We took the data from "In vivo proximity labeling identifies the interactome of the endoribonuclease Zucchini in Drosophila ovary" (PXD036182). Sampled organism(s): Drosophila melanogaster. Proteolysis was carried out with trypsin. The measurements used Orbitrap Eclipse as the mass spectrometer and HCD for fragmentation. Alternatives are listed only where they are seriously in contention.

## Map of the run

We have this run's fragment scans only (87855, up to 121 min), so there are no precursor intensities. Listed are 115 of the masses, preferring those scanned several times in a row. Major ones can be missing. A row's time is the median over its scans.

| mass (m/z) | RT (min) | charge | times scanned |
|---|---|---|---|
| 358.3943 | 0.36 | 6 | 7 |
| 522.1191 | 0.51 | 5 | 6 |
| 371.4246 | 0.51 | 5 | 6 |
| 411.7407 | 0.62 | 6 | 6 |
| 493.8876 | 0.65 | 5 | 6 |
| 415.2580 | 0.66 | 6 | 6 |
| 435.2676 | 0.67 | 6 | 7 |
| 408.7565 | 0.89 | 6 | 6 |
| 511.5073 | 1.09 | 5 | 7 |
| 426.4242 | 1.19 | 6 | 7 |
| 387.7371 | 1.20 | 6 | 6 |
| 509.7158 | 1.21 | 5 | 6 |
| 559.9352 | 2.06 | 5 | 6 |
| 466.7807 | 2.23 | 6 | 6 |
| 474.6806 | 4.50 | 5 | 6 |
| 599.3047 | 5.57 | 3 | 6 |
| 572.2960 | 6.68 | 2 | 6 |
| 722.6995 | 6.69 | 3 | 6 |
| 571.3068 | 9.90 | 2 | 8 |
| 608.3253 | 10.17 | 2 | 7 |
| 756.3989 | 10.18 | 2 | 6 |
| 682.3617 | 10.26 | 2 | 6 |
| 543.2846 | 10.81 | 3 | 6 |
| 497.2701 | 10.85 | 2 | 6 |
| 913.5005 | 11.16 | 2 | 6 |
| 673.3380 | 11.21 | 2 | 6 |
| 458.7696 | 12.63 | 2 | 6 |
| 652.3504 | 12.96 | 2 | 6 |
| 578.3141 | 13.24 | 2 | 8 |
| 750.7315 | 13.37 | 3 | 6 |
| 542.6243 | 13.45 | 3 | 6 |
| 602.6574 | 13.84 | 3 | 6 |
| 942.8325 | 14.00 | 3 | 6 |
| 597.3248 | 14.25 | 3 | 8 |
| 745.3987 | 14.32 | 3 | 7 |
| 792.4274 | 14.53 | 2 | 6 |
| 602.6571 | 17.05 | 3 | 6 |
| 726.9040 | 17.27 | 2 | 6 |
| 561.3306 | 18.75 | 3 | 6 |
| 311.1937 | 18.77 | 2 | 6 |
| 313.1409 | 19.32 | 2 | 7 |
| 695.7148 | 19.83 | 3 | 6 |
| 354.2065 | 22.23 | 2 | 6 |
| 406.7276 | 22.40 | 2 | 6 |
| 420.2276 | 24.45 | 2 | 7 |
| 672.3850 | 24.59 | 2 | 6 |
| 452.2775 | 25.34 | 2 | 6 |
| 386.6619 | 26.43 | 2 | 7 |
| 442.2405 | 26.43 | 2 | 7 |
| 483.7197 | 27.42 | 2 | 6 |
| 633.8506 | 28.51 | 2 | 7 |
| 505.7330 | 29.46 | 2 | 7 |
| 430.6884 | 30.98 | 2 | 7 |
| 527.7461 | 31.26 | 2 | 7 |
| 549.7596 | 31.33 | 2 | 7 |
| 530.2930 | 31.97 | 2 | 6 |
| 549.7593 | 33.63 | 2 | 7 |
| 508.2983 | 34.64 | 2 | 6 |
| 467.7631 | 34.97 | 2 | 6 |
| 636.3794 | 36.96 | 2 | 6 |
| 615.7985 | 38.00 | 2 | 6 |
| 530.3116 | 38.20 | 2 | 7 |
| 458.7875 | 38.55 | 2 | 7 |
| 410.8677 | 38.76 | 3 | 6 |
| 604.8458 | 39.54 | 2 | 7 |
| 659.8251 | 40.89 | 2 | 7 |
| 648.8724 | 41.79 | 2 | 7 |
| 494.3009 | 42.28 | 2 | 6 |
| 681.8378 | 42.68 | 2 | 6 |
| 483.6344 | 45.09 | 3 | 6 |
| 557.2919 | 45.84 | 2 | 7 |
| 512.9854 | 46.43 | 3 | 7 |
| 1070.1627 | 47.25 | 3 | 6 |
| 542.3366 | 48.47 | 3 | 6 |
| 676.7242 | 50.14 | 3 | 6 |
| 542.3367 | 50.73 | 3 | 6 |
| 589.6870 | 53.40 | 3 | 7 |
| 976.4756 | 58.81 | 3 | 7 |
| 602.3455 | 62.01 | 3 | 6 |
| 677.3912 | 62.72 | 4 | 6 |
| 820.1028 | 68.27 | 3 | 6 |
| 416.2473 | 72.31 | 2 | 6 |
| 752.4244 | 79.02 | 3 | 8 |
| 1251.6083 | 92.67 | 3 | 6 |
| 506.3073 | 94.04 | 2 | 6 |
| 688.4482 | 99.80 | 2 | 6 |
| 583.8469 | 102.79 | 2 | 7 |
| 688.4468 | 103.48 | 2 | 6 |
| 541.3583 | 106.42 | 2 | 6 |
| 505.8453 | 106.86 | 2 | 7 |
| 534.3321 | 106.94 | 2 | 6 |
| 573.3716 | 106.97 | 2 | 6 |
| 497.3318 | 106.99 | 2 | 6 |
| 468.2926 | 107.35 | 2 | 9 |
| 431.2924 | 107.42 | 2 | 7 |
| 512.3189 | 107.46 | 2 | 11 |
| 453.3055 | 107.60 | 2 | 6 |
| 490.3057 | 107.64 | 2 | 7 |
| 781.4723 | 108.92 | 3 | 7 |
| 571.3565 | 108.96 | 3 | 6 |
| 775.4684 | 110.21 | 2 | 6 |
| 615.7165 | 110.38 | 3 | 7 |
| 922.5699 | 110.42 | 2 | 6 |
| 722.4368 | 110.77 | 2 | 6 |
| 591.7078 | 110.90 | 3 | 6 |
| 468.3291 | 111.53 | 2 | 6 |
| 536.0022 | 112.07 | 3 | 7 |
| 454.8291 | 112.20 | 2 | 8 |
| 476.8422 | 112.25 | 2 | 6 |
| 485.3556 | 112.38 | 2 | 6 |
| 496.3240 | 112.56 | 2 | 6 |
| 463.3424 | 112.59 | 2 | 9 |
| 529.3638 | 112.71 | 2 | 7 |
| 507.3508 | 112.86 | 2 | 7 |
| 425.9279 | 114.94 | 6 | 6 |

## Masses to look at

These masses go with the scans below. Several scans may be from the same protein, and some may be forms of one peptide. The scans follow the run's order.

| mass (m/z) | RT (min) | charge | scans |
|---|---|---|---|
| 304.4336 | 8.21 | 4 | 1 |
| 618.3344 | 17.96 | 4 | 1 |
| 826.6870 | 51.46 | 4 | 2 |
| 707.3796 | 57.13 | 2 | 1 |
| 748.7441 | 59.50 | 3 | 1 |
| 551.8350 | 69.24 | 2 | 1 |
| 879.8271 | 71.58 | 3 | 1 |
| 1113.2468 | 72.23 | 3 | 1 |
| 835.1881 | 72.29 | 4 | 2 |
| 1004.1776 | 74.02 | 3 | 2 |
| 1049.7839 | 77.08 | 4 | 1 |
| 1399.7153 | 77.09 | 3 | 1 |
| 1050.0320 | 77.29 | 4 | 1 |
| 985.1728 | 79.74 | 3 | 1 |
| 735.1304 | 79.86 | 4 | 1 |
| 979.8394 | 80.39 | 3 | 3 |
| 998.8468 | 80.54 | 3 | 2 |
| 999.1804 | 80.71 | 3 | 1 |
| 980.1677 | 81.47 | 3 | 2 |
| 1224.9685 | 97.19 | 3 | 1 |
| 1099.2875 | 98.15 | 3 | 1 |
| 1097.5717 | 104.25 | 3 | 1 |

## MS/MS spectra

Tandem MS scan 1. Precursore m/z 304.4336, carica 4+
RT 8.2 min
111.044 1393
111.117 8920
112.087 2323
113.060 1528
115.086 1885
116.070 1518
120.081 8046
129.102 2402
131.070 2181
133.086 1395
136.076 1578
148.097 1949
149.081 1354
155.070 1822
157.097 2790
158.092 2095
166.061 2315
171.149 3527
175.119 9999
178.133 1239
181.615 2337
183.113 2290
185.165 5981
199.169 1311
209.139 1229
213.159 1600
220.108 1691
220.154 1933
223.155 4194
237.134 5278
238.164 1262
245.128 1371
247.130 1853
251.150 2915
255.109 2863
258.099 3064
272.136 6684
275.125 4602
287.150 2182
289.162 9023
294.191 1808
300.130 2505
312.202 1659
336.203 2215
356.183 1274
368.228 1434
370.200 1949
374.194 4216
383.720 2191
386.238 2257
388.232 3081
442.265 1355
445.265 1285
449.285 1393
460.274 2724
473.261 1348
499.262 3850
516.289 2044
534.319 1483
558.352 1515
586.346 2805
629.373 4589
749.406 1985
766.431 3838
Top hit: LVVHHIQVNR
Estimated confidence: high
From: Large ribosomal subunit protein uL22 (RpL17, Q9W3W8)
Marked peaks:
Imm-R-NH3: 112.09
y1-NH3: 158.09
y1: 175.12
a2: 185.17
b2: 213.16
y2-NH3: 272.14
y2: 289.16
VVH internal: 336.20
VHH internal: 374.19
y6^2: 383.72
y3: 388.23
b4: 449.29
VVHH internal: 473.26
y4-NH3: 499.26
y4: 516.29
a5: 558.35
b5: 586.35
y5: 629.37
y6-NH3: 749.41
y6: 766.43

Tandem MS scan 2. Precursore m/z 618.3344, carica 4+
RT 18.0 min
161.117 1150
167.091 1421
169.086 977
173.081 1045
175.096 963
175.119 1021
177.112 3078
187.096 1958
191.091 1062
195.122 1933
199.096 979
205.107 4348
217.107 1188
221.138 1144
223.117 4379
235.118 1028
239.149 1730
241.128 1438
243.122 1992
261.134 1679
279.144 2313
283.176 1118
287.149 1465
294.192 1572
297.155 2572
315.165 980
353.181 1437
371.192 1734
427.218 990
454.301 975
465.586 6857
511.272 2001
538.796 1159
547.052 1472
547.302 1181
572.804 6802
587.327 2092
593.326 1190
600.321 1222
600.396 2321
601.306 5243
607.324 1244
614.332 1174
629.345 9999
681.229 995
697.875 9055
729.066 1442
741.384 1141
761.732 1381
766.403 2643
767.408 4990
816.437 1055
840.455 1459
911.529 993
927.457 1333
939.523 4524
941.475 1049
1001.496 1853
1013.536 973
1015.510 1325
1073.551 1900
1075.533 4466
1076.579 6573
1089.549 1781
Top hit: GLDADRLVVHHIQVNRAQC[Carbamidomethyl]LR
Estimated confidence: fairly high
From: Large ribosomal subunit protein uL22 (RpL17, Q9W3W8)
Marked peaks:
y1: 175.12
y11^3: 465.59
y12^3: 511.27
b10^2: 538.80
y18^4: 547.05
y18^4 M+1: 547.30
y9^2: 572.80
b11^2: 607.32
y10^2: 629.35
y11^2: 697.88
y18^3: 729.07
b7: 741.38
y12^2: 766.40
y19^3: 767.41
b8: 840.46
a9: 911.53
b9: 939.52
b10: 1076.58

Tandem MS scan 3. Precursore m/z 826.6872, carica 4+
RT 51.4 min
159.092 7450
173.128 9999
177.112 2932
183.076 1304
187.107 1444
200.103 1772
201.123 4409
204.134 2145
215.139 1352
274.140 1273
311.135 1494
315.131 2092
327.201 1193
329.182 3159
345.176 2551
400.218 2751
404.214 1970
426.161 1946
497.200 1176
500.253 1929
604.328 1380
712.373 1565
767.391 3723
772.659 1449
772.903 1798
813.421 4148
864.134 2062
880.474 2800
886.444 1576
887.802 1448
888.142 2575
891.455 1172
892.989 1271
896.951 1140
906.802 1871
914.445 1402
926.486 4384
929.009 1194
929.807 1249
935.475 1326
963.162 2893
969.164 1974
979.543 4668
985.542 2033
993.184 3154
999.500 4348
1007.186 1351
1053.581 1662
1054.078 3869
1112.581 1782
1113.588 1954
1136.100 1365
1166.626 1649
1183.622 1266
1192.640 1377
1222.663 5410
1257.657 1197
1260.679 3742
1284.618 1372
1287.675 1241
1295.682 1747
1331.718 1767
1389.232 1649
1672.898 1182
Top hit: SLQAQDAAGDQLHIALGTYKGSVVIYSLAEGK
Estimated confidence: fairly high
From: RE25260p (CG2396, Q8SXT6)
Marked peaks:
a2: 173.13
y2-NH3: 187.11
AAG internal: 200.10
b2: 201.12
y2: 204.13
AQD internal: 315.13
b3: 329.18
b4: 400.22
y4: 404.21
y6: 604.33
y7: 767.39
y25^3: 864.13
y8: 880.47
y26^3: 887.80
y26^3 M+1: 888.14
y17^2: 892.99
b27^3: 929.81
y9: 979.54
y20^2: 1053.58
y20^2 M+1: 1054.08
y12: 1222.66
y25^2: 1295.68

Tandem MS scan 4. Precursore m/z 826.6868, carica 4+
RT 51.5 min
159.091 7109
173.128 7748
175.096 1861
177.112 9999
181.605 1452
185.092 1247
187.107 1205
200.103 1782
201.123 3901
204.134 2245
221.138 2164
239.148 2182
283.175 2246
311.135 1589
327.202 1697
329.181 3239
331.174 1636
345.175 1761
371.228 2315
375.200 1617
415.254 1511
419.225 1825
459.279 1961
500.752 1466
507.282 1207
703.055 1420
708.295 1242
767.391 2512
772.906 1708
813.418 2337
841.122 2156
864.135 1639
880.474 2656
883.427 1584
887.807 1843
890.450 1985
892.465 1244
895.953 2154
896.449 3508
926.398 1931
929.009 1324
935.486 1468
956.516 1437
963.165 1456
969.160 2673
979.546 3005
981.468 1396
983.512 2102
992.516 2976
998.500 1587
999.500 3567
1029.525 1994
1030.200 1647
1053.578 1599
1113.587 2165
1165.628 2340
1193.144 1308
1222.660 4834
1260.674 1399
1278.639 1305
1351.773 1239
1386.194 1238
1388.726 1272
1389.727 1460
Same precursor as scan 3 and at about the same time. Recurring here: scan 3's y2, y7, y8, y9, y12, y20^2, y25^3 and y26^3.
Top hit: SLQAQDAAGDQLHIALGTYKGSVVIYSLAEGK
Estimated confidence: fairly high
From: RE25260p (CG2396, Q8SXT6)
Marked peaks:
a2: 173.13
y2-NH3: 187.11
AAG internal: 200.10
b2: 201.12
y2: 204.13
b3: 329.18
y7: 767.39
y25^3: 864.14
y8: 880.47
y26^3: 887.81
b18^2: 895.95
b18^2 M+1: 896.45
y9: 979.55
y29^3: 992.52
y20^2: 1053.58
y11: 1165.63
y12: 1222.66
y27^2: 1388.73

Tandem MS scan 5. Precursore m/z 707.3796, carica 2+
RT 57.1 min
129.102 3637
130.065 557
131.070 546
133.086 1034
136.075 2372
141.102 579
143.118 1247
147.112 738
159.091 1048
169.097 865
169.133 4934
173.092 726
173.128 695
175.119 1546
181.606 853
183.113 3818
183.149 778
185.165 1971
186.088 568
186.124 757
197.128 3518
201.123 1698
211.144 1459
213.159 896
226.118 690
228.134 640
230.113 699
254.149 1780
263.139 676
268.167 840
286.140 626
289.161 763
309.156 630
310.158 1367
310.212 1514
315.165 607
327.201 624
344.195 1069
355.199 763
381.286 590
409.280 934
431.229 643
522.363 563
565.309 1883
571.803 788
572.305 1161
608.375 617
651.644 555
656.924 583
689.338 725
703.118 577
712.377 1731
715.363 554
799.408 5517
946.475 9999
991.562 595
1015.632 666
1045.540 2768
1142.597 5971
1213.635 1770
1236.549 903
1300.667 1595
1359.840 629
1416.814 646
Top hit: ISAPVFSFYLNR
Estimated confidence: high
From: Cathepsin D (cathD, Q7K485)
Marked peaks:
Imm-Y: 136.08
AP-CO internal: 141.10
AP internal: 169.10
PV-CO internal: 169.13
a2: 173.13
y1: 175.12
b2-H2O: 183.11
PV internal: 197.13
b2: 201.12
LN internal: 228.13
b3-H2O: 254.15
APV internal: 268.17
y2: 289.16
PVF internal: 344.20
SAPV internal: 355.20
PVFS internal: 431.23
y4: 565.31
y9^2: 571.80
y5: 712.38
y6: 799.41
y7: 946.48
y8: 1045.54
y9: 1142.60
y10: 1213.64
y11: 1300.67

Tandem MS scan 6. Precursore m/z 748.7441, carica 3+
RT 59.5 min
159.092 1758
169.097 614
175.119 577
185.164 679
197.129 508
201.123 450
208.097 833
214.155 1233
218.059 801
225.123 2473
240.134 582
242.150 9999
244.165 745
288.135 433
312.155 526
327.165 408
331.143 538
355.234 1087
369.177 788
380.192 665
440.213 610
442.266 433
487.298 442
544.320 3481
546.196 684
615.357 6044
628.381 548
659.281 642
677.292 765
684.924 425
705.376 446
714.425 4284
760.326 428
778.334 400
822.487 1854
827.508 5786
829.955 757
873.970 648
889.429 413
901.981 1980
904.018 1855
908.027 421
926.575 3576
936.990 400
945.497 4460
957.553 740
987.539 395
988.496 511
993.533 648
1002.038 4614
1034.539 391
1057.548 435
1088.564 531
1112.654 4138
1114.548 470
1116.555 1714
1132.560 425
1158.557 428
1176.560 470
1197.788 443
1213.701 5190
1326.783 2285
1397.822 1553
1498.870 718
Top hit: LQLSGSC[Carbamidomethyl]TALTWVLVAGSRPK
Estimated confidence: high
From: RE25260p (CG2396, Q8SXT6)
Marked peaks:
Imm-W: 159.09
LS internal: 201.12
a2: 214.16
b2-NH3: 225.12
b2: 242.15
y2: 244.17
TW internal: 288.14
b3: 355.23
b4: 442.27
y4: 487.30
y5: 544.32
y6: 615.36
y7: 714.43
y8: 827.51
y15^2: 829.96
y17^2: 901.98
y9: 926.58
y18-NH3^2: 936.99
y18^2: 945.50
y19-NH3^2: 993.53
y19^2: 1002.04
y20-NH3^2: 1057.55
y10: 1112.65
b11-H2O: 1114.55
b11: 1132.56
y11: 1213.70
y12: 1326.78
y13: 1397.82
y14: 1498.87

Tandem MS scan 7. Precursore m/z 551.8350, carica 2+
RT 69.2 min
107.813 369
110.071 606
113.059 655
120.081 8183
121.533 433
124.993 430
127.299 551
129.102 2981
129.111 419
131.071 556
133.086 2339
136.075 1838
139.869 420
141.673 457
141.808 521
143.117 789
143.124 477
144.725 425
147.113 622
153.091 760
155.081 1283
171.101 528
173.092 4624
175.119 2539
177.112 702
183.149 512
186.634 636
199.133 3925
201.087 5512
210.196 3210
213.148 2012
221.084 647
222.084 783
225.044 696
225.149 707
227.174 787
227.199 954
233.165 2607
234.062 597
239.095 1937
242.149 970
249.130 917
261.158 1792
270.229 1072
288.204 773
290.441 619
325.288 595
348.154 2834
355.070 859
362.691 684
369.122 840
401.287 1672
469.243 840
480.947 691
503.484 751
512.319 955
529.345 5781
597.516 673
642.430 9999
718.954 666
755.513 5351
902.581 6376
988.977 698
Top hit: AEFLLQLLR
Estimated confidence: high
From: Large ribosomal subunit protein uL22 (RpL17, Q9W3W8)
Marked peaks:
Imm-F: 120.08
a2: 173.09
y1: 175.12
b2: 201.09
LL internal: 227.17
FL-CO internal: 233.17
LQ internal: 242.15
FL internal: 261.16
y2: 288.20
b3: 348.15
y3: 401.29
y4-NH3: 512.32
y4: 529.35
y5: 642.43
y6: 755.51
y7: 902.58

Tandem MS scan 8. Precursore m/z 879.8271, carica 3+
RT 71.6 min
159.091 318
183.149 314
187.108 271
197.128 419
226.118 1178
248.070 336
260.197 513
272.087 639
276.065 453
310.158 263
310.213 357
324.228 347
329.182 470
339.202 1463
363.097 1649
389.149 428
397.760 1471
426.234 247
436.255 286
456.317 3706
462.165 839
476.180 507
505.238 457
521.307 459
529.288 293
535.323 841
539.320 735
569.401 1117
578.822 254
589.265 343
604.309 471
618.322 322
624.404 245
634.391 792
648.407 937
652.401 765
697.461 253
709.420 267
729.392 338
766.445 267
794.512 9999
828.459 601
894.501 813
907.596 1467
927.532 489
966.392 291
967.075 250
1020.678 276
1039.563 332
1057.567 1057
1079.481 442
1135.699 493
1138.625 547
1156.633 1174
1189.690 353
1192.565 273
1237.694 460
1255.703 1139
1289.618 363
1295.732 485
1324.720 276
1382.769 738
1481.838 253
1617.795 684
Top hit: IGGTPIIGGQYVVSC[Carbamidomethyl]DLIPQLPVIK
Estimated confidence: high
From: Cathepsin D (cathD, Q7K485)
Marked peaks:
VS internal: 187.11
PV internal: 197.13
PQ internal: 226.12
SC[Carbamidomethyl] internal: 248.07
y2: 260.20
C[Carbamidomethyl]D internal: 276.07
LPV internal: 310.21
PII internal: 324.23
b4: 329.18
IPQ internal: 339.20
SC[Carbamidomethyl]D internal: 363.10
C[Carbamidomethyl]DL internal: 389.15
y7^2: 397.76
b5: 426.23
PQLP internal: 436.26
y4: 456.32
VSC[Carbamidomethyl]D internal: 462.17
SC[Carbamidomethyl]DL internal: 476.18
b6-H2O: 521.31
PQLPV internal: 535.32
b6: 539.32
y5: 569.40
a7: 624.40
b7-H2O: 634.39
PQLPVI internal: 648.41
b7: 652.40
y6: 697.46
b8: 709.42
b9: 766.45
y7: 794.51
b10: 894.50
y8: 907.60
y9: 1020.68
b11-H2O: 1039.56
b11: 1057.57
y10: 1135.70
b12-H2O: 1138.63
b12: 1156.63
b13-H2O: 1237.69
b13: 1255.70
y11: 1295.73
b14-H2O: 1324.72
y12: 1382.77
y13: 1481.84
b16: 1617.80

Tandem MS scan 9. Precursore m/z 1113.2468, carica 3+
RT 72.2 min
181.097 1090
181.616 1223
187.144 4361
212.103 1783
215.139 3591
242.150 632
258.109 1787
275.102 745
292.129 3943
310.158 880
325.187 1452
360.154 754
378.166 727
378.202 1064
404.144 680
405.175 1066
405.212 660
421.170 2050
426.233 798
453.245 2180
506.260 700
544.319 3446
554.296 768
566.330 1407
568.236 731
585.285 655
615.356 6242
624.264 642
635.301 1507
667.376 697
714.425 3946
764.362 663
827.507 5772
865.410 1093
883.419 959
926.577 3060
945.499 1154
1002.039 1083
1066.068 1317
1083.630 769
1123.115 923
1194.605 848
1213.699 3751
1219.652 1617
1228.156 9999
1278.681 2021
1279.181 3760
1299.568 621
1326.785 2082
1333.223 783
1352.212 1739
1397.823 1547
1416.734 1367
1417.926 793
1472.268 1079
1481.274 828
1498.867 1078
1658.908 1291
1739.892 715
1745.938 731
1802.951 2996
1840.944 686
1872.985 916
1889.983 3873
Compared with scan 6, the neutral mass is about 1093.51 Da heavier. The peaks in common include that scan's y8, y9, y11, y12, y13, y14, y18^2 and y19^2.
Top hit: TLYQEFTPNLQLSGSC[Carbamidomethyl]TALTWVLVAGSRPK
Estimated confidence: high
From: RE25260p (CG2396, Q8SXT6)
Marked peaks:
a2: 187.14
PN internal: 212.10
b2: 215.14
LQ internal: 242.15
QE internal: 258.11
YQ internal: 292.13
PNL internal: 325.19
EFT-H2O internal: 360.15
EFT internal: 378.17
b3: 378.20
QEF internal: 405.18
LYQ internal: 405.21
YQE internal: 421.17
TPNL internal: 426.23
PNLQ internal: 453.25
b4: 506.26
y5: 544.32
PNLQL internal: 566.33
YQEF internal: 568.24
y6: 615.36
b5: 635.30
y7: 714.43
b6-H2O: 764.36
y8: 827.51
b7-H2O: 865.41
b7: 883.42
y9: 926.58
y18^2: 945.50
y19^2: 1002.04
y20^2: 1066.07
y11: 1213.70
y23-NH3^2: 1219.65
y23^2: 1228.16
y24^2: 1278.68
y24^2 M+1: 1279.18
y12: 1326.79
y25^2: 1352.21
y13: 1397.82
y26^2: 1416.73
y14: 1498.87
y15: 1658.91
y16: 1745.94
y17: 1802.95
y18: 1889.98

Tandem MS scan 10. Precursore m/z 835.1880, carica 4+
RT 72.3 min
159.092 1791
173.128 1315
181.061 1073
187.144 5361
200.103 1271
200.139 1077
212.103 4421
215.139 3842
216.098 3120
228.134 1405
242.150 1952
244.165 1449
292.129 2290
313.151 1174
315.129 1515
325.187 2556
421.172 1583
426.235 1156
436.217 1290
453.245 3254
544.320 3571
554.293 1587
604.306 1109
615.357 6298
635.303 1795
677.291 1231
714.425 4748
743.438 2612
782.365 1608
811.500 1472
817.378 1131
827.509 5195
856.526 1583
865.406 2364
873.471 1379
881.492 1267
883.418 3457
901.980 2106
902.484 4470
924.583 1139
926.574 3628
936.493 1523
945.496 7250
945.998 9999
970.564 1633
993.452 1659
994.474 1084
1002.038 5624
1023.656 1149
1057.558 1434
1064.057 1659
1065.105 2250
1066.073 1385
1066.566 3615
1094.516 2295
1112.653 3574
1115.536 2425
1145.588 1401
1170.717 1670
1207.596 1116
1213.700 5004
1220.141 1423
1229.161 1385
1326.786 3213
The same neutral mass as scan 9, at another charge and at about the same time. Shared peaks include scan 9's y7, y8, y9, y11, y12, y18^2, y19^2 and y20^2.
Top hit: TLYQEFTPNLQLSGSC[Carbamidomethyl]TALTWVLVAGSRPK
Estimated confidence: high
From: RE25260p (CG2396, Q8SXT6)
Marked peaks:
Imm-W: 159.09
a2: 187.14
NL-CO internal: 200.14
PN internal: 212.10
b2: 215.14
AGS internal: 216.10
NL internal: 228.13
LQ internal: 242.15
y2: 244.17
YQ internal: 292.13
TPN internal: 313.15
PNL internal: 325.19
YQE internal: 421.17
TPNL internal: 426.24
PNLQ internal: 453.25
y5: 544.32
y6: 615.36
b5: 635.30
y7: 714.43
b6: 782.37
y8: 827.51
b7-H2O: 865.41
y16^2: 873.47
b7: 883.42
y17^2: 901.98
y17^2 M+1: 902.48
y9: 926.57
y18-H2O^2: 936.49
y18^2: 945.50
y18^2 M+1: 946.00
y19^2: 1002.04
y20-NH3^2: 1057.56
y20^2: 1066.07
b9: 1094.52
y10: 1112.65
b10: 1207.60
y11: 1213.70
y12: 1326.79

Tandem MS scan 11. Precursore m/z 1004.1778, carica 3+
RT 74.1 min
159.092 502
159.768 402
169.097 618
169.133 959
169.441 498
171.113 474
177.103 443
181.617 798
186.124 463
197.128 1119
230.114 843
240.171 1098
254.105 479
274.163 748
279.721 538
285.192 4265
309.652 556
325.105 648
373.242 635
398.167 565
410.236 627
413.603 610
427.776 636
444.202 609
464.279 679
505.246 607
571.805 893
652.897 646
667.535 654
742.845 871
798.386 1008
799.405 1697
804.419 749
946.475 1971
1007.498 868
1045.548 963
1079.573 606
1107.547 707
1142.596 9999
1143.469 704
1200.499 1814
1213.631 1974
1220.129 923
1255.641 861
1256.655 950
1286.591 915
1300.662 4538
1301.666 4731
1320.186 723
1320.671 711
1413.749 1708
Top hit: [Carbamidomethyl]-VKPPFYAM[Oxidation]YEQGLISAPVFSFYLNR
Estimated confidence: very low
Other contenders: VK[Carbamidomethyl]PPFYAM[Oxidation]YEQGLISAPVFSFYLNR - very low
From: Cathepsin D (cathD, Q7K485), if the peptide is right
Marked peaks (top candidate):
AP internal: 169.10
PV-CO internal: 169.13
GL internal: 171.11
PV internal: 197.13
b2: 285.19
SFY internal: 398.17
PPFY internal: 505.25
y9^2: 571.81
b12^2: 742.85
y6: 799.41
y7: 946.48
b8: 1007.50
y8: 1045.55
y9: 1142.60
y10: 1213.63
y11: 1300.66
y11 M+1: 1301.67
y12: 1413.75

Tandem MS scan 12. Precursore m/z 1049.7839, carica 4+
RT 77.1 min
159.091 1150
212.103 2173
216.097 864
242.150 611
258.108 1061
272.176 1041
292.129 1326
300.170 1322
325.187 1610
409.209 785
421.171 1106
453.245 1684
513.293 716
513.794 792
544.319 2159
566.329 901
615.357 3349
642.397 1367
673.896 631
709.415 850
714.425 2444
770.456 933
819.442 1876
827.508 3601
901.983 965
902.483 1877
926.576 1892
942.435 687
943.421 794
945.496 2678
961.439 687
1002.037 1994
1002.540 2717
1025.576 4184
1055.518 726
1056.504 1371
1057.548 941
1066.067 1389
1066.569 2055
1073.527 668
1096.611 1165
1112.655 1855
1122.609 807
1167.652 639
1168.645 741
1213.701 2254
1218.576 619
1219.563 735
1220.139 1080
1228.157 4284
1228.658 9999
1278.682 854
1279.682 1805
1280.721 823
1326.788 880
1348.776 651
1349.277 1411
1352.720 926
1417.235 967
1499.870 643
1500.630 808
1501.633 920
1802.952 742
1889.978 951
Against scan 10, this peptide measures about 858.38 Da heavier. Recurring here: scan 10's y9, y10, y11, y12, y17^2, y18^2, y19^2 and y20^2. Moved by the same mass: that scan's b2 to 1073.53 (b9 here).
Top hit: IWNTETNTLYQEFTPNLQLSGSC[Carbamidomethyl]TALTWVLVAGSRPK
Estimated confidence: fairly high
From: RE25260p (CG2396, Q8SXT6)
Marked peaks:
Imm-W: 159.09
PN internal: 212.10
NT internal: 216.10
LQ internal: 242.15
QE internal: 258.11
a2: 272.18
YQ internal: 292.13
b2: 300.17
PNL internal: 325.19
YQE internal: 421.17
PNLQ internal: 453.25
y5: 544.32
PNLQL internal: 566.33
y6: 615.36
y7: 714.43
y8: 827.51
y17^2: 901.98
y17^2 M+1: 902.48
y9: 926.58
b8-H2O: 942.44
b8-NH3: 943.42
y18^2: 945.50
y19^2: 1002.04
y19^2 M+1: 1002.54
b9-H2O: 1055.52
b9-NH3: 1056.50
y20-NH3^2: 1057.55
y20^2: 1066.07
y20^2 M+1: 1066.57
b9: 1073.53
y10: 1112.66
y21^2: 1122.61
y11: 1213.70
b10-H2O: 1218.58
b10-NH3: 1219.56
y23^2: 1228.16
y23^2 M+1: 1228.66
y24^2: 1278.68
y12: 1326.79
y17: 1802.95
y18: 1889.98

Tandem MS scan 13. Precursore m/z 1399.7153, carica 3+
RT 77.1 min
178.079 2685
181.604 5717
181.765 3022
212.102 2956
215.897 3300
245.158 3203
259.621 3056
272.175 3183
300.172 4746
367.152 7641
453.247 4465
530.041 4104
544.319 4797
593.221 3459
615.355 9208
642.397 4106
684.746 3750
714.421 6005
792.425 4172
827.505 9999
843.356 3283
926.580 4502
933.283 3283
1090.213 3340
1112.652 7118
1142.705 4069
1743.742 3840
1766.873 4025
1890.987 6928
Top hit: IWNTETNTLYQEFTPNLQLSGSC[Carbamidomethyl]TALTWVLVAGSRPK picked at isotope +1
Estimated confidence: low
From: RE25260p (CG2396, Q8SXT6), if the peptide is right
Marked peaks:
a2: 272.18
b2: 300.17
PNLQ internal: 453.25
y5: 544.32
y6: 615.36
y7: 714.42
y8: 827.51
y9: 926.58
y10: 1112.65

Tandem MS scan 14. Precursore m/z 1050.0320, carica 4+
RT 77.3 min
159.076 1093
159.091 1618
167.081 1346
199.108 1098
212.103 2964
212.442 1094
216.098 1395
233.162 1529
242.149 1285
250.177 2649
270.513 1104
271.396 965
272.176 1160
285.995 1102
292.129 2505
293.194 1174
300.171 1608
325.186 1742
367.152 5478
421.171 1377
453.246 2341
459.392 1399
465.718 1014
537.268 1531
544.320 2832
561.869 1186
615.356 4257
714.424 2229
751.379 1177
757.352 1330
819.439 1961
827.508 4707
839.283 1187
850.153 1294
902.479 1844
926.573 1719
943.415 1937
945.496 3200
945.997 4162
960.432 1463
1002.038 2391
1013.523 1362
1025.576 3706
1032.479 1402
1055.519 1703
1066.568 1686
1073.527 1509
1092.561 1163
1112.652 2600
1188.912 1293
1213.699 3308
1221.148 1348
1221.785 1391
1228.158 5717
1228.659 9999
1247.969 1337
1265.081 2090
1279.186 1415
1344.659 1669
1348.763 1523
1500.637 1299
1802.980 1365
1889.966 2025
Top hit: IWNTETNTLYQEFTPNLQLSGSC[Carbamidomethyl]TALTWVLVAGSRPK picked at isotope +1
Estimated confidence: very low
Other contenders: IWNTETNTLYQEFTPNLQ[Deamidated]LSGSC[Carbamidomethyl]TALTWVLVAGSRPK - very low; IWNTETNTLYQEFTPN[Deamidated]LQLSGSC[Carbamidomethyl]TALTWVLVAGSRPK - very low; IWNTETNTLYQ[Deamidated]EFTPNLQLSGSC[Carbamidomethyl]TALTWVLVAGSRPK - very low
From: RE25260p (CG2396, Q8SXT6)
Marked peaks (top candidate):
Imm-W: 159.09
AGS internal: 216.10
a2: 272.18
b2: 300.17
PNL internal: 325.19
YQE internal: 421.17
PNLQ internal: 453.25
y5: 544.32
y6: 615.36
y7: 714.42
y8: 827.51
y9: 926.57
b8-NH3: 943.42
y18^2: 945.50
y18^2 M+1: 946.00
b8: 960.43
y19^2: 1002.04
b9-H2O: 1055.52
b9: 1073.53
y10: 1112.65
y11: 1213.70
y23^2: 1228.16
y23^2 M+1: 1228.66
y17: 1802.98
y18: 1889.97

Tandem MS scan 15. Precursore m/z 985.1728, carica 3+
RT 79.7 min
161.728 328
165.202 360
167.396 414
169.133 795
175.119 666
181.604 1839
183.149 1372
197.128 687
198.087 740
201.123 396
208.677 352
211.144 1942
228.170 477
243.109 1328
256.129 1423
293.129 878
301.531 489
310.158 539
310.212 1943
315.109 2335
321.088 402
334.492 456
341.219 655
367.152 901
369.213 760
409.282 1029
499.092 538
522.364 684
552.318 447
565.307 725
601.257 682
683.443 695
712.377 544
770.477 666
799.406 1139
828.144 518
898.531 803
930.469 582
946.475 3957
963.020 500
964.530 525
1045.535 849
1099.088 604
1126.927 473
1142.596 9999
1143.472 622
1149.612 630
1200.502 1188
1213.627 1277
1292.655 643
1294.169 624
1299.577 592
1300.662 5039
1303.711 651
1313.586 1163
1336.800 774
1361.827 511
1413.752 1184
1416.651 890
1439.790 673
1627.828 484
Compared with scan 5, this peptide measures about 1539.75 Da heavier. Recurring here: that scan's y4, y5, y6, y7, y8, y9, y10 and y11.
Top hit: VKPPFYAM[Oxidation]YEQGLISAPVFSFYLNR
Estimated confidence: fairly high
From: Cathepsin D (cathD, Q7K485)
Marked peaks:
PV-CO internal: 169.13
y1: 175.12
PV internal: 197.13
IS internal: 201.12
b2-NH3: 211.14
b2: 228.17
SAP internal: 256.13
ISAP internal: 369.21
b5-NH3: 552.32
y4: 565.31
y5: 712.38
y6: 799.41
y7: 946.48
y8: 1045.54
y9: 1142.60
y10: 1213.63
y11: 1300.66
y12: 1413.75

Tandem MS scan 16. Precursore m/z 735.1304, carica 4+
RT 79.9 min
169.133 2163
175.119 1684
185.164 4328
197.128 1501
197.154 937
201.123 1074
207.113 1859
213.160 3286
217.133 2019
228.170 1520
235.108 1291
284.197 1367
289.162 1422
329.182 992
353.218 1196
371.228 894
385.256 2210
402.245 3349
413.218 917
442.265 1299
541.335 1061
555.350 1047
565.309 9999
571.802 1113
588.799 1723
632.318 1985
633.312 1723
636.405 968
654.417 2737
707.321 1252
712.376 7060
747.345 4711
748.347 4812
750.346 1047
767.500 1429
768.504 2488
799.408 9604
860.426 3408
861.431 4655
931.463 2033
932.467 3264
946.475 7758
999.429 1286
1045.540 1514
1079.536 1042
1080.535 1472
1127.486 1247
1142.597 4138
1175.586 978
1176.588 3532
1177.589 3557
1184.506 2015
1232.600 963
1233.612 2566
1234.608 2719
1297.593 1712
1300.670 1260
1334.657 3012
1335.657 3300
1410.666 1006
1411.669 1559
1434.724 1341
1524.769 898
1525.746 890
Against scan 15, the neutral mass is about 16.00 Da lighter. Recurring here: scan 15's y1, y4, y5, y6, y7, y8, y9 and y11.
Top hit: VKPPFYAMYEQGLISAPVFSFYLNR
Estimated confidence: high
From: Cathepsin D (cathD, Q7K485)
Marked peaks:
y1: 175.12
b2: 228.17
GLI internal: 284.20
y2: 289.16
GLIS internal: 371.23
y3: 402.25
y4: 565.31
y9^2: 571.80
PPFYAM internal: 707.32
y5: 712.38
y6: 799.41
y7: 946.48
y8: 1045.54
b9-H2O: 1079.54
y9: 1142.60
y11: 1300.67
b12: 1411.67

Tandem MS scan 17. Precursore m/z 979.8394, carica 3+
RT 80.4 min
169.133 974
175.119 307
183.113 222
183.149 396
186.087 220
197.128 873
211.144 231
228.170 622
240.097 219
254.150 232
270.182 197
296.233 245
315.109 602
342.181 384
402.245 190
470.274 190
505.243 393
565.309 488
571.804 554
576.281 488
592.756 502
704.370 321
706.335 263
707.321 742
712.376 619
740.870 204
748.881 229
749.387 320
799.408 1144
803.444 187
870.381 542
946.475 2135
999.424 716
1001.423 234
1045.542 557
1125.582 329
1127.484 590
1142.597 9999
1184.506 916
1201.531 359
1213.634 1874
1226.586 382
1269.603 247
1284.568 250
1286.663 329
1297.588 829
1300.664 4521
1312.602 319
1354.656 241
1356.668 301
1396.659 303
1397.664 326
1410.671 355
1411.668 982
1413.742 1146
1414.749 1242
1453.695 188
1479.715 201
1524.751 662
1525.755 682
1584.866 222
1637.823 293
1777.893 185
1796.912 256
The same neutral mass as scan 16, in a different charge state. Recurring here: scan 16's y4, y5, y6, y7, y8, y9, y9^2 and y11.
Top hit: VKPPFYAMYEQGLISAPVFSFYLNR
Estimated confidence: high
From: Cathepsin D (cathD, Q7K485)
Marked peaks:
PV-CO internal: 169.13
y1: 175.12
QG internal: 186.09
PV internal: 197.13
b2-NH3: 211.14
b2: 228.17
PPF internal: 342.18
y3: 402.25
KPPF internal: 470.27
PPFY internal: 505.24
y4: 565.31
y9^2: 571.80
PPFYA internal: 576.28
b12^2: 706.34
PPFYAM internal: 707.32
y5: 712.38
y6: 799.41
b7: 803.44
y7: 946.48
y8: 1045.54
y9: 1142.60
y10: 1213.63
b10: 1226.59
y11: 1300.66
b11: 1354.66
b12: 1411.67
y12: 1413.74
y12 M+1: 1414.75
b13: 1524.75
b13 M+1: 1525.76
b14: 1637.82
b16-H2O: 1777.89

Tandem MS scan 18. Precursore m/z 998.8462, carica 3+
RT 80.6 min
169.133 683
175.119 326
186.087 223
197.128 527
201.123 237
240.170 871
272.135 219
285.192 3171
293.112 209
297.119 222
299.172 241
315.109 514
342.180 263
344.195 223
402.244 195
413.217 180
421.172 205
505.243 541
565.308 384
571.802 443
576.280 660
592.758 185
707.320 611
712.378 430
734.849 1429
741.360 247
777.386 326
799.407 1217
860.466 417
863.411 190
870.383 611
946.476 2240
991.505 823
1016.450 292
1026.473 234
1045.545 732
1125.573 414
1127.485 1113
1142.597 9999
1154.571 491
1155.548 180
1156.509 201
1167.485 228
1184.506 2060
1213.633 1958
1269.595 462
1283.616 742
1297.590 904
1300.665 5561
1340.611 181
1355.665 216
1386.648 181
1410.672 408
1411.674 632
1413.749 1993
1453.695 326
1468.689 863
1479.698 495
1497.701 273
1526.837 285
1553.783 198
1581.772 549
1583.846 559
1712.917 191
Top hit: [Carbamidomethyl]-VKPPFYAMYEQGLISAPVFSFYLNR
Estimated confidence: low
Other contenders: VK[Carbamidomethyl]PPFYAMYEQGLISAPVFSFYLNR - very low
From: Cathepsin D (cathD, Q7K485), if the peptide is right
Marked peaks (top candidate):
PV-CO internal: 169.13
y1: 175.12
QG internal: 186.09
PV internal: 197.13
IS internal: 201.12
y2-NH3: 272.14
b2: 285.19
YE internal: 293.11
QGL internal: 299.17
PPF internal: 342.18
PVF internal: 344.20
y3: 402.24
YEQ internal: 421.17
PPFY internal: 505.24
y4: 565.31
y9^2: 571.80
PPFYA internal: 576.28
PPFYAM internal: 707.32
y5: 712.38
b12^2: 734.85
PVFSFY internal: 741.36
y6: 799.41
b7: 860.47
y7: 946.48
b8: 991.51
y8: 1045.55
y9-NH3: 1125.57
y9: 1142.60
b9: 1154.57
y10: 1213.63
b10: 1283.62
y11: 1300.67
y23^2: 1355.67
b11: 1411.67
y12: 1413.75
b12: 1468.69
y13: 1526.84
a13: 1553.78
b13: 1581.77
y14: 1583.85

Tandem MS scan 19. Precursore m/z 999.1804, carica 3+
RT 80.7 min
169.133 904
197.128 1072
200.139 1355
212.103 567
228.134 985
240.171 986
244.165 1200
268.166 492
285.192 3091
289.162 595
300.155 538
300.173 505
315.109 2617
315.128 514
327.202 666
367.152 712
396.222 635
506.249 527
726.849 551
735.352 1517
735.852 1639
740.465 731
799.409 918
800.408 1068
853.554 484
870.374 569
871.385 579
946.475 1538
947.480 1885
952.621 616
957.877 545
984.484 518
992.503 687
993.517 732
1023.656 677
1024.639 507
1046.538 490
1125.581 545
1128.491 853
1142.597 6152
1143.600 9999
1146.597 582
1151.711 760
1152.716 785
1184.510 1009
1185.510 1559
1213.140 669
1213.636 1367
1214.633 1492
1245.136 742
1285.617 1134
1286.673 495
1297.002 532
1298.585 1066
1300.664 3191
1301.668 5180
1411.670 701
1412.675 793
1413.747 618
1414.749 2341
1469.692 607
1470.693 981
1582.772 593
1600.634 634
Against scan 15, the neutral mass is about 42.02 Da heavier. Recurring here: scan 15's y6, y7, y9, y10, y11 and y12.
Top hit: [Acetyl]-VKPPFYAM[Oxidation]YEQGLISAPVFSFYLNR
Estimated confidence: medium
Other contenders: VK[Acetyl]PPFYAM[Oxidation]YEQGLISAPVFSFYLNR - very low
From: Cathepsin D (cathD, Q7K485)
Marked peaks (top candidate):
APV internal: 268.17
y2: 289.16
EQG internal: 315.13
b12^2: 735.35
b12^2 M+1: 735.85
y6: 799.41
y7: 946.48
b8: 992.50
precursor-NH3^3: 993.52
y9-NH3: 1125.58
y9: 1142.60
y10: 1213.64
y10 M+1: 1214.63
y11: 1300.66
b11: 1412.68
y12: 1413.75
b12: 1469.69
b12 M+1: 1470.69
b13: 1582.77

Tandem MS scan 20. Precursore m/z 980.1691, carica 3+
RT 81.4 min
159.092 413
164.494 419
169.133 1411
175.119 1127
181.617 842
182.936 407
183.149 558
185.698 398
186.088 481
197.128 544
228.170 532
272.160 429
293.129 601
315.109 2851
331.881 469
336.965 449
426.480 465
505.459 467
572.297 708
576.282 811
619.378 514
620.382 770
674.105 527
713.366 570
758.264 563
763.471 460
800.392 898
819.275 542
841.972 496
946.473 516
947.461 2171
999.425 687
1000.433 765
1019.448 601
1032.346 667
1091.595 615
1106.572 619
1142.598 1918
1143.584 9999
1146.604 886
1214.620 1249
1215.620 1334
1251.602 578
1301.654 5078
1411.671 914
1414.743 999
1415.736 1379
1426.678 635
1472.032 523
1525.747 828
Compared with scan 17, the neutral mass is about 0.99 Da heavier. Recurring here: that scan's b2, b12 and y1. Shifted by that mass, divided by the ion's charge: scan 17's y5 to 713.37, y6 to 800.39, y7 to 947.46, y9 to 1143.58, y9^2 to 572.30.
Top hit: VKPPFYAMYEQGLISAPVFSFYLN[Deamidated]R
Estimated confidence: fairly high
From: Cathepsin D (cathD, Q7K485)
Marked peaks:
PV-CO internal: 169.13
y1: 175.12
QG internal: 186.09
PV internal: 197.13
b2: 228.17
ISA internal: 272.16
y9^2: 572.30
PPFYA internal: 576.28
y5: 713.37
y6: 800.39
y7: 947.46
y9: 1143.58
y10: 1214.62
y10 M+1: 1215.62
y11: 1301.65
b12: 1411.67
y12: 1414.74
y12 M+1: 1415.74

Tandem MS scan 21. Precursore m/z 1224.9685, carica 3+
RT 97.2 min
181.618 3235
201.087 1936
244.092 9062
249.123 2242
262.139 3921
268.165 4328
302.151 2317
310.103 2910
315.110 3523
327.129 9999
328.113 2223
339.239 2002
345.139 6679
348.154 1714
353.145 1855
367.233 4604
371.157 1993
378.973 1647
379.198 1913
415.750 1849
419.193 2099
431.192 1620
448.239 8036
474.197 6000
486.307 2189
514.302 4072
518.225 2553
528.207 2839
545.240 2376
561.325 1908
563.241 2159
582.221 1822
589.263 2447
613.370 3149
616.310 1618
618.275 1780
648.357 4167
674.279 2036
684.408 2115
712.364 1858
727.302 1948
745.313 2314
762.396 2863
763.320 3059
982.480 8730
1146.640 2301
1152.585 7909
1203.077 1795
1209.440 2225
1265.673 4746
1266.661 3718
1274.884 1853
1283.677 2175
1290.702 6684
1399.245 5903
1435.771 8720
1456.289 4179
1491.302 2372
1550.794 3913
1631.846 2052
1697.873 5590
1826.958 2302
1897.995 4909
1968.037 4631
Top hit: DQTFAEALSEPGLVFVAAKFDGILGLGYNSISVDK picked at isotope +1
Estimated confidence: high
From: Cathepsin D (cathD, Q7K485)
Marked peaks:
AE internal: 201.09
b2: 244.09
TF internal: 249.12
y2: 262.14
PGL internal: 268.17
b3-H2O: 327.13
b3-NH3: 328.11
b3: 345.14
FAE internal: 348.15
PGLV internal: 367.23
SEPG internal: 371.16
FAEA internal: 419.19
y4: 448.24
b4-H2O: 474.20
PGLVF internal: 514.30
b5-H2O: 545.24
y5: 561.33
b5: 563.24
PGLVFV internal: 613.37
y6: 648.36
b6-H2O: 674.28
b7-H2O: 745.31
y7: 762.40
b7: 763.32
y9: 982.48
y11: 1152.59
y12: 1265.67
y25^2: 1290.70
y14: 1435.77
y15: 1550.79
y16: 1697.87
y19: 1968.04

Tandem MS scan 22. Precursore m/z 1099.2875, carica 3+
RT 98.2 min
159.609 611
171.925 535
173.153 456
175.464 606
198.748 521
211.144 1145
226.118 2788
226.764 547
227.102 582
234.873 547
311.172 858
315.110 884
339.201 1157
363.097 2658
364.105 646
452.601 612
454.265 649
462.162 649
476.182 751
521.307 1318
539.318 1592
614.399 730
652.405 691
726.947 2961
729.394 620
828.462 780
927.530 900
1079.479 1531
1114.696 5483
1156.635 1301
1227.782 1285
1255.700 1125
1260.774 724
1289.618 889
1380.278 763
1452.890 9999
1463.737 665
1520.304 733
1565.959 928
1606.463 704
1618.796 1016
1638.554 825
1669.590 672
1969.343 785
Top hit: IGGTPIIGGQYVVSC[Carbamidomethyl]DLIPQLPVIK[Carbamidomethyl]FVLGGK
Estimated confidence: very low
From: Cathepsin D (cathD, Q7K485), if the peptide is right
Marked peaks:
PI internal: 211.14
PQ internal: 226.12
b4-H2O: 311.17
IPQ internal: 339.20
SC[Carbamidomethyl]D internal: 363.10
VSC[Carbamidomethyl]D internal: 462.16
SC[Carbamidomethyl]DL internal: 476.18
b6-H2O: 521.31
b6: 539.32
y11^2: 614.40
b7: 652.41
y13^2: 726.95
y10: 1114.70
b12: 1156.64
y11: 1227.78
b13: 1255.70
y13: 1452.89
y14: 1565.96

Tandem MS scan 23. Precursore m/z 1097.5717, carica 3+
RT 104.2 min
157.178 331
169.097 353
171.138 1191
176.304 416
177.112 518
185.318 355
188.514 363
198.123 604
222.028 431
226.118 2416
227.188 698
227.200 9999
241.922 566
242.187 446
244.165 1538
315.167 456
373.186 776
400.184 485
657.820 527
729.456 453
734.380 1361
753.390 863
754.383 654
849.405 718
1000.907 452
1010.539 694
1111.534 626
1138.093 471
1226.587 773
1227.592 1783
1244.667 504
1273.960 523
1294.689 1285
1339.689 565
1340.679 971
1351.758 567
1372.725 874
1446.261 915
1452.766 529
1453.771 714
Top hit: SSPQFGVTLVTYELLQRLFYVDFGGTQPK
Estimated confidence: fairly high
From: Electrogenic aspartate/glutamate antiporter Aralar, mitochondrial (Aralar, Q9VA73)
Marked peaks:
y2: 244.17
PQF internal: 373.19
b4: 400.18
y7: 734.38
y8: 849.41
y10: 1111.53
y19^2: 1138.09
y22^2: 1294.69
y24^2: 1372.73
y25^2: 1446.26

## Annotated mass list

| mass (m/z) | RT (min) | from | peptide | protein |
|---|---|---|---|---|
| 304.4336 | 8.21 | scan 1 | LVVHHIQVNR | RpL17 |
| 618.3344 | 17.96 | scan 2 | GLDADRLVVHHIQVNRAQC[Carbamidomethyl]LR | RpL17 |
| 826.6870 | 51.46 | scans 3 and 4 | SLQAQDAAGDQLHIALGTYKGSVVIYSLAEGK | RE25260p (Q8SXT6) |
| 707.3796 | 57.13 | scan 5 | ISAPVFSFYLNR | cathD |
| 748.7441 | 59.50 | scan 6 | LQLSGSC[Carbamidomethyl]TALTWVLVAGSRPK | RE25260p (Q8SXT6) |
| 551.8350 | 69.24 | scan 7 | AEFLLQLLR | RpL17 |
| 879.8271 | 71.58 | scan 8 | IGGTPIIGGQYVVSC[Carbamidomethyl]DLIPQLPVIK | cathD |
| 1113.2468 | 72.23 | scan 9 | TLYQEFTPNLQLSGSC[Carbamidomethyl]TALTWVLVAGSRPK | RE25260p (Q8SXT6) |
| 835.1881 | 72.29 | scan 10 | TLYQEFTPNLQLSGSC[Carbamidomethyl]TALTWVLVAGSRPK | RE25260p (Q8SXT6) |
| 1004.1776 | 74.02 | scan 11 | [Carbamidomethyl]-VKPPFYAM[Oxidation]YEQGLISAPVFSFYLNR (only a guess) | cathD, if the peptide is right |
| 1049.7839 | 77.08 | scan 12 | IWNTETNTLYQEFTPNLQLSGSC[Carbamidomethyl]TALTWVLVAGSRPK | RE25260p (Q8SXT6) |
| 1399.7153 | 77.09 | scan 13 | IWNTETNTLYQEFTPNLQLSGSC[Carbamidomethyl]TALTWVLVAGSRPK picked at isotope +1 (uncertain) | RE25260p (Q8SXT6), if the peptide is right |
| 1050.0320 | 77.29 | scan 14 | IWNTETNTLYQEFTPNLQLSGSC[Carbamidomethyl]TALTWVLVAGSRPK picked at isotope +1 (modification uncertain) | RE25260p (Q8SXT6) |
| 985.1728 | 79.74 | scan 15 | VKPPFYAM[Oxidation]YEQGLISAPVFSFYLNR | cathD |
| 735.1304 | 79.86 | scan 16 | VKPPFYAMYEQGLISAPVFSFYLNR | cathD |
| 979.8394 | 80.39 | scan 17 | VKPPFYAMYEQGLISAPVFSFYLNR | cathD |
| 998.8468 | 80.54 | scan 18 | [Carbamidomethyl]-VKPPFYAMYEQGLISAPVFSFYLNR (only a guess) | cathD, if the peptide is right |
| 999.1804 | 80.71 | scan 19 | [Acetyl]-VKPPFYAM[Oxidation]YEQGLISAPVFSFYLNR (site uncertain) | cathD |
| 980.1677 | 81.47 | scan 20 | VKPPFYAMYEQGLISAPVFSFYLN[Deamidated]R | cathD |
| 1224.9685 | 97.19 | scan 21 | DQTFAEALSEPGLVFVAAKFDGILGLGYNSISVDK picked at isotope +1 | cathD |
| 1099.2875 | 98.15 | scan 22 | IGGTPIIGGQYVVSC[Carbamidomethyl]DLIPQLPVIK[Carbamidomethyl]FVLGGK (only a guess) | cathD, if the peptide is right |
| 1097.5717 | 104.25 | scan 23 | SSPQFGVTLVTYELLQRLFYVDFGGTQPK | Aralar |

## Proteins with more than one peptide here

- Scans 1, 2 and 7: 3 peptides of Large ribosomal subunit protein uL22 (RpL17, Q9W3W8). These scans cover residues 88-96 and 106-126 of its 186 residues.
- Scans 3, 4, 6, 9, 10, 12 and 14: 4 peptides of RE25260p (CG2396, Q8SXT6). These scans cover residues 30-66 and 71-102 of its 620 residues. Scan 13 may belong here too.
- Scans 5, 8, 15, 16, 17, 19, 20 and 21: 4 peptides of Cathepsin D (cathD, Q7K485). These scans cover residues 159-218 and 297-321 of its 392 residues. Scans 11, 18 and 22 may belong here too.